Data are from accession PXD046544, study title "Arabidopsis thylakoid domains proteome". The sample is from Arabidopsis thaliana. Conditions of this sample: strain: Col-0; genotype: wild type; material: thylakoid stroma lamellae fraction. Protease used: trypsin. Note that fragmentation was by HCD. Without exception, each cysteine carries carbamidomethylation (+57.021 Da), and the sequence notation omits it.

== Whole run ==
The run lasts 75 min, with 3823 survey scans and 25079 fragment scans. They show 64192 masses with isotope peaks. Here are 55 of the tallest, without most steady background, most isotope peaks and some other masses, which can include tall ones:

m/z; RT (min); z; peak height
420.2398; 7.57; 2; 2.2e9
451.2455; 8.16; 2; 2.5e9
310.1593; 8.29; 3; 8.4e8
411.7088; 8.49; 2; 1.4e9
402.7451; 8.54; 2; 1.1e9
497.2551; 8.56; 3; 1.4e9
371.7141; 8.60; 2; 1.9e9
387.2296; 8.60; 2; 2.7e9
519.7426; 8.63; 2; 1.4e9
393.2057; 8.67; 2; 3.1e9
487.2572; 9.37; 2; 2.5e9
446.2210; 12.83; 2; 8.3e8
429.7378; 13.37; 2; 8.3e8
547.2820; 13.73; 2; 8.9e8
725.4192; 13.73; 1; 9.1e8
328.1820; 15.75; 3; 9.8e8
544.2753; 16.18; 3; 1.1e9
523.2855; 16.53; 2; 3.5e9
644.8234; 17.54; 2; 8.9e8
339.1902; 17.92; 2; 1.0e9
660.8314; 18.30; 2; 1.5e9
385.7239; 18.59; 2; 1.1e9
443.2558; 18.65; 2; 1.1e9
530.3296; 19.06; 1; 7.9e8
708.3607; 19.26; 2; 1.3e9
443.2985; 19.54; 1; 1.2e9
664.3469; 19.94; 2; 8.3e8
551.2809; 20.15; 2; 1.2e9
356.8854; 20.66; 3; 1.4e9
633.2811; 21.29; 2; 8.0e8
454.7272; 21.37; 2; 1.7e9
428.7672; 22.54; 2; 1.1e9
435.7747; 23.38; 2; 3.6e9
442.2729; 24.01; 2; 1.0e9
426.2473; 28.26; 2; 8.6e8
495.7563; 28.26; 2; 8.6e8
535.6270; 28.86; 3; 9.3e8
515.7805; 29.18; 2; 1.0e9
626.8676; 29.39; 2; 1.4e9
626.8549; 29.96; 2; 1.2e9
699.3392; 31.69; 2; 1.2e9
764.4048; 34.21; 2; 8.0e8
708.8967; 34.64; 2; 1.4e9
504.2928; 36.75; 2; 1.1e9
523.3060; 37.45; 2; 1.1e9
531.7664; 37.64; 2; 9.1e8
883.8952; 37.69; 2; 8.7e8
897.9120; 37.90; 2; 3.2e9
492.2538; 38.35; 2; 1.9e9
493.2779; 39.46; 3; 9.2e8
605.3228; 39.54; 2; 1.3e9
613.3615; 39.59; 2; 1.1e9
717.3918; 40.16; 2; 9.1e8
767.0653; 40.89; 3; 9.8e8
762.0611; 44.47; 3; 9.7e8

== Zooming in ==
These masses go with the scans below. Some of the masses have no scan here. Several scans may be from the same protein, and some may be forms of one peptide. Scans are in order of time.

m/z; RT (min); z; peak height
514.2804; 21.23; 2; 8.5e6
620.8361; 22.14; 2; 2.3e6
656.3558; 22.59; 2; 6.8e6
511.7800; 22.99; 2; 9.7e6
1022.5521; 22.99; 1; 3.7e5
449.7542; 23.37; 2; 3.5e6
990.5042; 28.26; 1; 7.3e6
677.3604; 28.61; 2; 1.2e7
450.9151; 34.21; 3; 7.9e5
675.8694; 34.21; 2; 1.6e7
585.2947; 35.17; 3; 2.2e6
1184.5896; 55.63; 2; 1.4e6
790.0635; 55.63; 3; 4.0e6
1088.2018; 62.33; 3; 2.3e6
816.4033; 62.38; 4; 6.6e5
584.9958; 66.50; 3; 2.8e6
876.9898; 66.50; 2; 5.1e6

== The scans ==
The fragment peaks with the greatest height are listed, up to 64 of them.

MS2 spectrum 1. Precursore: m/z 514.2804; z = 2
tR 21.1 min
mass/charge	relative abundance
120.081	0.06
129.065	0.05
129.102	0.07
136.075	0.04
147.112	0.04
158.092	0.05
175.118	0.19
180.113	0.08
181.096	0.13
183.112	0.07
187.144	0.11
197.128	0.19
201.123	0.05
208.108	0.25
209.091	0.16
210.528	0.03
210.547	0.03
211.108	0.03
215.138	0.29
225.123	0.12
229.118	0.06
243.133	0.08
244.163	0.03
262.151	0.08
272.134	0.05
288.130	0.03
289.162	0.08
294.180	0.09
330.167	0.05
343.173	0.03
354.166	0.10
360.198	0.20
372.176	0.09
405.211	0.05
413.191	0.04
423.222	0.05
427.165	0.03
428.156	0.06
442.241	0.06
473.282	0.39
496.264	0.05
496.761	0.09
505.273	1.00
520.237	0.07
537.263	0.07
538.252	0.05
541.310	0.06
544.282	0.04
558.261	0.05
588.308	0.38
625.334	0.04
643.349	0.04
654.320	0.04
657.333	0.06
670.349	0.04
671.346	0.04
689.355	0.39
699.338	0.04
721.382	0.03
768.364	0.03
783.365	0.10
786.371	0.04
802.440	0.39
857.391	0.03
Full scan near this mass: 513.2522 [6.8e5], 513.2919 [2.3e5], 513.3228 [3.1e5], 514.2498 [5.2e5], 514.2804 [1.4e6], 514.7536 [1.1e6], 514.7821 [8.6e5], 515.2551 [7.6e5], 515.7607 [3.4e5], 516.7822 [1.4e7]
Likeliest peptide: QPLTDLANR (prob. 0.99)
Assignments: y1 (175.118), y2 (289.162), y3 (360.198), y4 (473.282), y5 (588.308), y6 (689.355), y7 (802.440), y1-NH3 (158.092), y2-NH3 (272.134), y3-NH3 (343.173), y6-H2O (671.346), b2-H2O (208.108), b2-NH3 (209.091), b4-NH3 (423.222), b5-H2O (537.263), b5-NH3 (538.252), b7-H2O (721.382), prec-H2O²⁺ (505.273), LT-CO internal (187.144), LT-H2O internal (197.128), DL-CO internal (201.123), LT internal (215.138), DL internal (229.118), LTD internal (330.167)

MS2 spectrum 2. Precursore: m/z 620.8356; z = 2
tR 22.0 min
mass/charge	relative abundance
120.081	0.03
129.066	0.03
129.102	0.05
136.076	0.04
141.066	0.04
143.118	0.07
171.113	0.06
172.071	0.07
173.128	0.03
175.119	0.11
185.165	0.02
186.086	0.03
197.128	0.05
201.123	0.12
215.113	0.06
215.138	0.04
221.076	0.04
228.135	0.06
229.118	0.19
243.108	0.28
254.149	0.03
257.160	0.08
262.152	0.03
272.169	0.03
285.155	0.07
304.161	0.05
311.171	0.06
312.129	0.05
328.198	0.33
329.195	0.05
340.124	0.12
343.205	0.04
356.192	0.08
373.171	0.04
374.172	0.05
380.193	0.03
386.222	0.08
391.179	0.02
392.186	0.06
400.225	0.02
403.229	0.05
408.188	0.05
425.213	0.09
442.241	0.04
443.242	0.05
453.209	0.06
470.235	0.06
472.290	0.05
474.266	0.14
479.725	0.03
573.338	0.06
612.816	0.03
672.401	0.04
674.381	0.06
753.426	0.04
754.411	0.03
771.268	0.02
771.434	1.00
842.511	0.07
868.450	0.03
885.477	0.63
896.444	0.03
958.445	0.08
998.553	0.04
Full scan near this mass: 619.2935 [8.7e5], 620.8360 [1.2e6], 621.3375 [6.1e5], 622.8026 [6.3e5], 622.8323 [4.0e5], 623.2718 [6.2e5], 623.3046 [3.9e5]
Likeliest peptide: AGGGINPTVAVER (prob. 0.99)
Assignments: y1 (175.119), y2 (304.161), y3 (403.229), y4 (474.266), y5 (573.338), y6 (674.381), y7 (771.434), y7²⁺ (386.222), y8 (885.477), y8²⁺ (443.242), y9 (998.553), b2 (129.066), b3 (186.086), b4 (243.108), b5 (356.192), b6 (470.235), y7-H2O (753.426), y7-NH3 (754.411), y8-NH3 (868.450), b6-NH3 (453.209), a4 (215.113), a5 (328.198), a6 (442.241), GI-CO internal (143.118), GI internal (171.113), GGG internal (172.071), TV-CO internal (173.128), TV internal (201.123), IN internal (228.135), VE internal (229.118), GIN internal (285.155)

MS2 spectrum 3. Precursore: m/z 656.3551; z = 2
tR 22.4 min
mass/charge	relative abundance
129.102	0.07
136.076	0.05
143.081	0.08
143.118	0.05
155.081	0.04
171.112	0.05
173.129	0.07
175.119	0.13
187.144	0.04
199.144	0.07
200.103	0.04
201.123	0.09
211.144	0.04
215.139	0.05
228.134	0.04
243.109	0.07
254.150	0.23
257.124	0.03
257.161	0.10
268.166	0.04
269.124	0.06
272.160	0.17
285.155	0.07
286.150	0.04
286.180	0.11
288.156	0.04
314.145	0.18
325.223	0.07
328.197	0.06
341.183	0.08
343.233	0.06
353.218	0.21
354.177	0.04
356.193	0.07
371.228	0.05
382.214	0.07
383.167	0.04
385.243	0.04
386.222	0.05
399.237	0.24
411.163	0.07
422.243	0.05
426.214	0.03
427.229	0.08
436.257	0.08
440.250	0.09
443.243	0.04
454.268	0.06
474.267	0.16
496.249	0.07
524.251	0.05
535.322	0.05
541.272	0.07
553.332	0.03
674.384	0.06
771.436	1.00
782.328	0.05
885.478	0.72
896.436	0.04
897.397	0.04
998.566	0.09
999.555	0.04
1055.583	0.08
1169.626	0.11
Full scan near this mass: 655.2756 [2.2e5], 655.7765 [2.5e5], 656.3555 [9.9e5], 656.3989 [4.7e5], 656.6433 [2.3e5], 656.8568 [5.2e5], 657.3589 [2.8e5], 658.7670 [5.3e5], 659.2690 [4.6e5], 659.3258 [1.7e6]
Compared with scan 2, the neutral mass is about 71.04 Da heavier. The peaks in common include that scan's y1, y4, y6, y7, y7²⁺, y8, y8²⁺ and y9. Shifted by that mass: scan 2's b2 to 200.103 (b3 here), b3 to 257.124 (b4 here), b4 to 314.145 (b5 here), b5 to 427.229 (b6 here), b6 to 541.272 (b7 here).
Likeliest peptide: AAGGGINPTVAVER (prob. 0.99)
Assignments: y1 (175.119), y4 (474.267), y6 (674.384), y7 (771.436), y7²⁺ (386.222), y8 (885.478), y8²⁺ (443.243), y9 (998.566), y10 (1055.583), y12 (1169.626), b2 (143.081), b3 (200.103), b4 (257.124), b5 (314.145), b6 (427.229), b7 (541.272), y2-H2O (286.150), b7-NH3 (524.251), a6 (399.237), GI-CO internal (143.118), GI internal (171.112), TV-CO internal (173.129), TV internal (201.123), IN internal (228.134), AGGG internal (243.109), TVA-H2O internal (254.150), TVA internal (272.160), GIN internal (285.155), TVAV internal (371.228)

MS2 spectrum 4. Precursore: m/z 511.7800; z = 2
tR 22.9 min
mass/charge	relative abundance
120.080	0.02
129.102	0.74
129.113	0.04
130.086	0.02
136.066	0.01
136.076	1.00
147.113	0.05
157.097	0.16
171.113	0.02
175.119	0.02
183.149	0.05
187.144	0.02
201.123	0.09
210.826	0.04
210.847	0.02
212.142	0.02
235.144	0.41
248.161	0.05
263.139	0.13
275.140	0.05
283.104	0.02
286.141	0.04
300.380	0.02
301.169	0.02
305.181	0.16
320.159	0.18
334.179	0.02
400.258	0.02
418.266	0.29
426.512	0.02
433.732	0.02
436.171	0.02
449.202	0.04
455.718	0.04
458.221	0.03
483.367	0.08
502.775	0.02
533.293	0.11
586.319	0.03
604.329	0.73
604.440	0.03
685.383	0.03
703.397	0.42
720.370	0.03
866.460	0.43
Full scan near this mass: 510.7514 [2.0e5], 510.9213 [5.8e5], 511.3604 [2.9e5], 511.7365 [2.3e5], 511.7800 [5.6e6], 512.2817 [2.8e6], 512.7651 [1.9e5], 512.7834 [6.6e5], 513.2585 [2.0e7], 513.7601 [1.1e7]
Likeliest peptide: GVYVADIGTK (prob. 0.99)
Assignments: y1 (147.113), y2 (248.161), y3 (305.181), y4 (418.266), y5 (533.293), y6 (604.329), y7 (703.397), y8 (866.460), y8²⁺ (433.732), b2 (157.097), b3 (320.159), y1-NH3 (130.086), y4-H2O (400.258), y6-H2O (586.319), y7-H2O (685.383), a2 (129.102), prec-H2O²⁺ (502.775), VA internal (171.113), VY-CO internal (235.144), VY internal (263.139), VAD internal (286.141), YVA internal (334.179), YVAD internal (449.202), immonium Y (136.076)

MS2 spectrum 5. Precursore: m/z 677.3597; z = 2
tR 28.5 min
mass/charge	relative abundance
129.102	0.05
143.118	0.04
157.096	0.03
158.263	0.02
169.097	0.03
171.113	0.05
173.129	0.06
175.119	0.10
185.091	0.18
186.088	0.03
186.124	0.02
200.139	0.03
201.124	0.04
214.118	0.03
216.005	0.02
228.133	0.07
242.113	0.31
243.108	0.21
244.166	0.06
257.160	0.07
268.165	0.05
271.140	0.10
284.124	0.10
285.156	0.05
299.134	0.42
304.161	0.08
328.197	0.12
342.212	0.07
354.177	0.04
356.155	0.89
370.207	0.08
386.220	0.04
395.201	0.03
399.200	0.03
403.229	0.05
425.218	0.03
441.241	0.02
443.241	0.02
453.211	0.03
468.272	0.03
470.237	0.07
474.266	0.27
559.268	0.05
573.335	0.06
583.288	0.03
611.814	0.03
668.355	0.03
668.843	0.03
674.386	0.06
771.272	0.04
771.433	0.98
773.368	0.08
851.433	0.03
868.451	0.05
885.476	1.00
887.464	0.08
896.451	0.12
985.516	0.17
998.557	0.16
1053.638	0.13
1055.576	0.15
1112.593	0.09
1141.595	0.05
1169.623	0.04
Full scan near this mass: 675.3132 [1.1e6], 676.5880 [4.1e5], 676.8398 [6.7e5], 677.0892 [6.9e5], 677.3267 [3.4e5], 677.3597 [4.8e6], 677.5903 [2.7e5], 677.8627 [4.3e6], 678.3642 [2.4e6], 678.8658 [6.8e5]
Against scan 3, the neutral mass is about 42.01 Da heavier. The peaks in common include scan 3's y6, y7, y7²⁺, y8, y8²⁺, y9, y10 and y12. Moved by the same mass: that scan's b2 to 185.091, b3 to 242.113, b4 to 299.134, b5 to 356.155.
Likeliest peptide: [+42.0106]-AAGGGINPTVAVER (prob. 0.90)
Assignments: y1 (175.119), y2 (304.161), y3 (403.229), y4 (474.266), y5 (573.335), y6 (674.386), y7 (771.433), y7²⁺ (386.220), y8 (885.476), y8²⁺ (443.241), y9 (998.557), y10 (1055.576), y11 (1112.593), y12 (1169.623), b2 (185.091), b3 (242.113), b4 (299.134), b5 (356.155), y8-NH3 (868.451), a2 (157.096), a3 (214.118), a4 (271.140), prec-H2O²⁺ (668.355), prec-NH3²⁺ (668.843), GI-CO internal (143.118), GI internal (171.113), TV-CO internal (173.129), AGG internal (186.088), IN-CO internal (200.139), TV internal (201.124), IN internal (228.133), AGGG internal (243.108), GIN internal (285.156)

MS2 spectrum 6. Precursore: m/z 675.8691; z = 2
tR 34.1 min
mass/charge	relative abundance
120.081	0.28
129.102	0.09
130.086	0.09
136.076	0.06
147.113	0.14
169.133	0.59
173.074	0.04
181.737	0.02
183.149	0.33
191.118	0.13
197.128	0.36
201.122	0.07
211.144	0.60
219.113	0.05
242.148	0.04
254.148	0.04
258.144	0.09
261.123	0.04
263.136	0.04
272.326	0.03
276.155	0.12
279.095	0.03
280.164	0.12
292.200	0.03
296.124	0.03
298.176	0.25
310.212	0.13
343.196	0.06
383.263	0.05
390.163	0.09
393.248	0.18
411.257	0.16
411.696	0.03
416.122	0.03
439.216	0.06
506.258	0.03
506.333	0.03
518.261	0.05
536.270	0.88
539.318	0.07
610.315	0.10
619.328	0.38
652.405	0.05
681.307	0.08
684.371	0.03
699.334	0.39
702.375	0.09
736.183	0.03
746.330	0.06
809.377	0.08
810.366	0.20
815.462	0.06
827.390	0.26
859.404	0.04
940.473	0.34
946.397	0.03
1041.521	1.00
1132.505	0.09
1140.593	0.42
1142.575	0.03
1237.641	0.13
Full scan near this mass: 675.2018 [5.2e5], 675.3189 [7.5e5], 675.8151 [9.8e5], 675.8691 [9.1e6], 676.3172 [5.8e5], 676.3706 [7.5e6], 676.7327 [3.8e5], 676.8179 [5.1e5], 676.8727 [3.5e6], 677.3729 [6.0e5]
Likeliest peptide: LPVTIQYPYEK (prob. 0.99)
Assignments: y1 (147.113), y2 (276.155), y3 (439.216), y4 (536.270), y5 (699.334), y6 (827.390), y7 (940.473), y8 (1041.521), y9 (1140.593), y10 (1237.641), y10²⁺ (619.328), b2 (211.144), b3 (310.212), b4 (411.257), b6 (652.405), b7 (815.462), y1-H2O (129.102), y1-NH3 (130.086), y2-H2O (258.144), y4-H2O (518.261), y6-H2O (809.377), y6-NH3 (810.366), y10-H2O²⁺ (610.315), b3-H2O (292.200), b4-H2O (393.248), b5-H2O (506.333), a2 (183.149), a4 (383.263), PV-CO internal (169.133), PV internal (197.128), VT internal (201.122), IQ internal (242.148), YP internal (261.123), PVT-H2O internal (280.164), PVT internal (298.176), TIQ internal (343.196), PYE internal (390.163), TIQY internal (506.258), PVTIQ internal (539.318), immonium Y (136.076)

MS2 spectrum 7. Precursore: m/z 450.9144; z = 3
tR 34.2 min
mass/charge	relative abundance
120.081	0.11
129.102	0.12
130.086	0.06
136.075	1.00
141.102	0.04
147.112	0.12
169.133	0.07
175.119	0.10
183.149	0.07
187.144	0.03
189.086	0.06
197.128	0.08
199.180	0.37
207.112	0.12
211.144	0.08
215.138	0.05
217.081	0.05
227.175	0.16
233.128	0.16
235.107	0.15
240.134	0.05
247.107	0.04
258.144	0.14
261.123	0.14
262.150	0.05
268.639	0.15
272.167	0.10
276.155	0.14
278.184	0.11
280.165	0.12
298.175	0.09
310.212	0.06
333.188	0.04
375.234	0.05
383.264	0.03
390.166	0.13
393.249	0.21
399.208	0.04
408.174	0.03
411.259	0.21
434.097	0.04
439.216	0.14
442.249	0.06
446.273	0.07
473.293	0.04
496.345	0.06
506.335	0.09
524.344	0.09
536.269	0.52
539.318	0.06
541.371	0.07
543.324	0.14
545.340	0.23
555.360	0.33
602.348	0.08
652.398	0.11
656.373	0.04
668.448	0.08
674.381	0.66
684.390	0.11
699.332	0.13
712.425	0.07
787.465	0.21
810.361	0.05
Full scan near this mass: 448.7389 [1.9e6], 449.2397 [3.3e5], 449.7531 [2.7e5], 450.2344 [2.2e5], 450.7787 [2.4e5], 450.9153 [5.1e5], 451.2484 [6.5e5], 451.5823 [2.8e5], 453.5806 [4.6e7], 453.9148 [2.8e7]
Same neutral mass as scan 6, at another charge and at about the same time. Recurring here: that scan's b3, b4, b6, y1, y2, y3, y4 and y5.
Likeliest peptide: LPVTIQYPYEK (prob. 0.99)
Assignments: y1 (147.112), y2 (276.155), y3 (439.216), y4 (536.269), y4²⁺ (268.639), y5 (699.332), b2 (211.144), b3 (310.212), b4 (411.259), b5 (524.344), b6 (652.398), y1-H2O (129.102), y1-NH3 (130.086), y2-H2O (258.144), y6-NH3 (810.361), b4-H2O (393.249), b5-H2O (506.335), a2 (183.149), a4 (383.264), a5 (496.345), PV-CO internal (169.133), TI-CO internal (187.144), PV internal (197.128), TI internal (215.138), YP-CO internal (233.128), YP internal (261.123), PVT-H2O internal (280.165), PVT internal (298.175), PYE internal (390.166), PVTIQ internal (539.318), immonium Y (136.075)

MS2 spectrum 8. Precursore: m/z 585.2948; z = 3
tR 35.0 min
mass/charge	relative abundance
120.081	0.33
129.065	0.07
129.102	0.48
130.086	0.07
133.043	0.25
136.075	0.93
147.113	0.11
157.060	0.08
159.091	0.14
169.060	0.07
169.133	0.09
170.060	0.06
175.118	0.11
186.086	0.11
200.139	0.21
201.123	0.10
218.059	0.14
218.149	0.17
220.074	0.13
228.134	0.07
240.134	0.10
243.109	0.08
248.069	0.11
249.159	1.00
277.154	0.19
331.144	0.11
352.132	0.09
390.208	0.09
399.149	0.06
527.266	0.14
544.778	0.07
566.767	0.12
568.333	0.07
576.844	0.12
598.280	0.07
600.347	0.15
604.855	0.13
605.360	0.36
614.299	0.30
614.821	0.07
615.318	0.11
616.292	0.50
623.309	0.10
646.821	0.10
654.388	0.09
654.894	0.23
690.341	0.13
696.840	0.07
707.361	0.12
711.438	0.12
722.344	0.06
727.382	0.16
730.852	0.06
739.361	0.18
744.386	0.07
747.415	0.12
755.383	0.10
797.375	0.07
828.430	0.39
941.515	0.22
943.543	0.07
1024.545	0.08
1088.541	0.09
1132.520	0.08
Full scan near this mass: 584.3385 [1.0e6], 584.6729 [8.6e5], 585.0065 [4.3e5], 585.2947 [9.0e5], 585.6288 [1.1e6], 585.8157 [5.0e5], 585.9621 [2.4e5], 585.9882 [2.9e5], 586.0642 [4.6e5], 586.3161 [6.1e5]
Likeliest peptide: YIGQGFM[+15.9949]ITLSHTNR (prob. 0.99)
Assignments: y1 (175.118), y3 (390.208), y4 (527.266), y5 (614.299), y6 (727.382), y7 (828.430), y8 (941.515), y9 (1088.541), y9²⁺ (544.778), y11²⁺ (646.821), y13²⁺ (739.361), b2 (277.154), y9-CH4SO (1024.545), y11-CH4SO²⁺ (614.821), y13-CH4SO²⁺ (707.361), y13-NH3²⁺ (730.852), a2 (249.159), GQ internal (186.086), LS internal (201.123), GQG internal (243.109), GFM[+15.9949] internal (352.132), immonium F (120.081), immonium Y (136.075)

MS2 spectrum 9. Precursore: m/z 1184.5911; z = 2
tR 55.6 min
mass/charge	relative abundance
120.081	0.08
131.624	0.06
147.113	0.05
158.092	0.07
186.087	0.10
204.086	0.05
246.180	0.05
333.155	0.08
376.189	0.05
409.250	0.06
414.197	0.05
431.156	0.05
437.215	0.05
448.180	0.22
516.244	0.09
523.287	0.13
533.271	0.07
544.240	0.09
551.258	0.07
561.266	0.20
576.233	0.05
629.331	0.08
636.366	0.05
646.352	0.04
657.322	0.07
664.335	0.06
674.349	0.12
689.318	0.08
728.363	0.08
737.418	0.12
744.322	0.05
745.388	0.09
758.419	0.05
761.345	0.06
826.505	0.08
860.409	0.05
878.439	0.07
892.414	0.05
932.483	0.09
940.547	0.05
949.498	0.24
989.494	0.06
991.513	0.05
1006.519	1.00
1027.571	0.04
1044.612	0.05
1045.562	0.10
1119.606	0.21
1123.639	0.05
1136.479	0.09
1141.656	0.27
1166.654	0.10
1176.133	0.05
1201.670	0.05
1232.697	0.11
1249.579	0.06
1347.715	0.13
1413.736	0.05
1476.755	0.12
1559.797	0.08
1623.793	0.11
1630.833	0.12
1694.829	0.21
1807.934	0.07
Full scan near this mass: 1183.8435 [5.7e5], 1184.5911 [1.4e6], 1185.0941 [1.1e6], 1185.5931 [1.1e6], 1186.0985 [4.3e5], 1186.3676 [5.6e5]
Likeliest peptide: NAFDLLAM[+15.9949]EDLIGPDTLNYVK (prob. 0.99)
Assignments: y1 (147.113), y2 (246.180), y4 (523.287), y5 (636.366), y6 (737.418), y8 (949.498), y9 (1006.519), y10 (1119.606), y11 (1232.697), y12 (1347.715), y13 (1476.755), y14 (1623.793), y15 (1694.829), b2 (186.087), b3 (333.155), b4 (448.180), b5 (561.266), b6 (674.349), b7 (745.388), b8 (892.414), b11 (1249.579), y9-NH3 (989.494), y14-CH4SO (1559.797), y15-CH4SO (1630.833), b4-NH3 (431.156), b5-NH3 (544.240), b6-NH3 (657.322), b7-NH3 (728.363), a2 (158.092), a5 (533.271), a6 (646.352), FDL internal (376.189), immonium F (120.081)

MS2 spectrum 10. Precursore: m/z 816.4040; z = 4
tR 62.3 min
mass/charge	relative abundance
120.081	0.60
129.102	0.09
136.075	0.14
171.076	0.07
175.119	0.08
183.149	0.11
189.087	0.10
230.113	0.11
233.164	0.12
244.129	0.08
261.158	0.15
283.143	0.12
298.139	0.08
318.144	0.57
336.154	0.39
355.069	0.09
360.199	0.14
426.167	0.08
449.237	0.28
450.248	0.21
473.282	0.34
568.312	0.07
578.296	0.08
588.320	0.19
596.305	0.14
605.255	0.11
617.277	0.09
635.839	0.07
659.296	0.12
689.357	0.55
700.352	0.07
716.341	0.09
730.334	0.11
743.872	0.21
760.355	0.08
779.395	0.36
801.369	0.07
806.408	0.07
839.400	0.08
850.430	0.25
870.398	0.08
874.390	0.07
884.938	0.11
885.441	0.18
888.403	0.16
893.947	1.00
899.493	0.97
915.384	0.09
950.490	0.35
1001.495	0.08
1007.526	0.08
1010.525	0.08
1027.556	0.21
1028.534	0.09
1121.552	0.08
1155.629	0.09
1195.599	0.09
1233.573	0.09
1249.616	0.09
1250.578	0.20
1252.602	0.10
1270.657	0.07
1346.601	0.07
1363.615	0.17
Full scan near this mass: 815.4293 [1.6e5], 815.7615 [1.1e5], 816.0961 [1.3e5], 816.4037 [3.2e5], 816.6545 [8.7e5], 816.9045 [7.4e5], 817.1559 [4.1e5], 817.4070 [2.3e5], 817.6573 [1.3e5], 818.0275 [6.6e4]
Against scan 1, this peptide measures about 2235.04 Da heavier. Recurring here: that scan's y1, y3, y4 and y6.
Likeliest peptide: STFLFYDFDNLISAAASEDKQPLTDLANR (prob. 0.99)
Assignments: y1 (175.119), y3 (360.199), y4 (473.282), y6 (689.357), y8 (899.493), y8²⁺ (450.248), y9 (1027.556), y10 (1155.629), y11 (1270.657), y11²⁺ (635.839), y12²⁺ (700.352), y13²⁺ (743.872), y14²⁺ (779.395), y16²⁺ (850.430), y17²⁺ (893.947), y18²⁺ (950.490), y21²⁺ (1121.552), y23²⁺ (1252.602), b2 (189.087), b3 (336.154), b4 (449.237), b5 (596.305), b7 (874.390), b11 (1363.615), y9-NH3 (1010.525), y15-NH3²⁺ (806.408), y17-H2O²⁺ (884.938), y17-NH3²⁺ (885.441), b2-H2O (171.076), b3-H2O (318.144), b5-H2O (578.296), b11-NH3 (1346.601), a5 (568.312), SAA internal (230.113), FL-CO internal (233.164), DK internal (244.129), FL internal (261.158), FYD internal (426.167), immonium F (120.081), immonium Y (136.075)

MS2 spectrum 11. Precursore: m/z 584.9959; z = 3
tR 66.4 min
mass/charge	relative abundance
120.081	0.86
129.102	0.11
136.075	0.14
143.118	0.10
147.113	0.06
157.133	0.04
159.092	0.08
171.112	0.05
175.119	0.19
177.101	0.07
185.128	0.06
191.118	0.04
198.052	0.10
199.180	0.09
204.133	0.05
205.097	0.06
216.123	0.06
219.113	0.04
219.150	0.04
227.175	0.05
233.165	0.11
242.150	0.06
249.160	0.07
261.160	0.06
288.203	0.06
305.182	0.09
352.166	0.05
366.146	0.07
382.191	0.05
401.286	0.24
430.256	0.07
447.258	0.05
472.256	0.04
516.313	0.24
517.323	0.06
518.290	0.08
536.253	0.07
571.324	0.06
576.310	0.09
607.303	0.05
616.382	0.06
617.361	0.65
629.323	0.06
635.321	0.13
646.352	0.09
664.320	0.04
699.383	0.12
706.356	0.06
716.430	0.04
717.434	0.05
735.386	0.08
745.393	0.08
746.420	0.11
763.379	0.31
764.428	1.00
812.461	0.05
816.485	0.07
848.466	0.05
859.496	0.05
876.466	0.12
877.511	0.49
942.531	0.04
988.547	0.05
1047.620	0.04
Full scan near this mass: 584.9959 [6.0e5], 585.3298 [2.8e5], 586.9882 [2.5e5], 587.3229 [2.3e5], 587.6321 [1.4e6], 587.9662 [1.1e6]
Likeliest peptide: FAM[+15.9949]LGVAGILFTDLLR (prob. 0.99)
Assignments: y1 (175.119), y2 (288.203), y3 (401.286), y4 (516.313), y5 (617.361), y6 (764.428), y7 (877.511), y9 (1047.620), b2 (219.113), b3 (366.146), b5 (536.253), b6 (635.321), b7 (706.356), b8 (763.379), b9 (876.466), y6-H2O (746.420), y7-H2O (859.496), y7-H2O²⁺ (430.256), b5-CH4SO (472.256), b6-CH4SO (571.324), b8-CH4SO (699.383), b9-CH4SO (812.461), a2 (191.118), a8 (735.386), a9 (848.466), LG-CO internal (143.118), LG internal (171.112), IL-CO internal (199.180), IL internal (227.175), LF-CO internal (233.165), AGI internal (242.150), LF internal (261.160), immonium F (120.081)

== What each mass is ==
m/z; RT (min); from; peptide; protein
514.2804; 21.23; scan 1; QPLTDLANR; PNSL3
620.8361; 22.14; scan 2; AGGGINPTVAVER; LHCA5
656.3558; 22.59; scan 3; AAGGGINPTVAVER; LHCA5
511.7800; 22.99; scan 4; GVYVADIGTK; PNSL3
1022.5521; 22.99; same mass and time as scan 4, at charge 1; GVYVADIGTK; PNSL3
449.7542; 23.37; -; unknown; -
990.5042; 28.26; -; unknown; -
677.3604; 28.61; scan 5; [+42.0106]-AAGGGINPTVAVER; LHCA5
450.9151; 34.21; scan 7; LPVTIQYPYEK; ndhI
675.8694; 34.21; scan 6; LPVTIQYPYEK; ndhI
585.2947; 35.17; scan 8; YIGQGFM[+15.9949]ITLSHTNR; ndhI
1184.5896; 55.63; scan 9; NAFDLLAM[+15.9949]EDLIGPDTLNYVK; PNSL3
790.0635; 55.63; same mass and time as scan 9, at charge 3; NAFDLLAM[+15.9949]EDLIGPDTLNYVK; PNSL3
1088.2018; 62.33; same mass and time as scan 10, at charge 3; STFLFYDFDNLISAAASEDKQPLTDLANR; PNSL3
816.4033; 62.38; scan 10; STFLFYDFDNLISAAASEDKQPLTDLANR; PNSL3
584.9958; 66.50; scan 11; FAM[+15.9949]LGVAGILFTDLLR; LHCA5
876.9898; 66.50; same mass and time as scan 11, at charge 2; FAM[+15.9949]LGVAGILFTDLLR; LHCA5

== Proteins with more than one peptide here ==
- Scans 1, 4, 9 and 10: 4 peptides of Photosynthetic NDH subunit of lumenal location 3, chloroplastic (PNSL3, Q9SGH4). These scans cover residues 108-117, 126-146 and 153-181 of its 220 residues.
- Scans 2, 3, 5 and 11: 3 peptides of Photosystem I chlorophyll a/b-binding protein 5, chloroplastic (LHCA5, Q9C639). These scans cover residues 33-46 and 94-109 of its 256 residues.
- Scans 6, 7 and 8: 2 peptides of NAD(P)H-quinone oxidoreductase subunit I, chloroplastic (ndhI, P56755). These scans cover residues 21-46 of its 172 residues.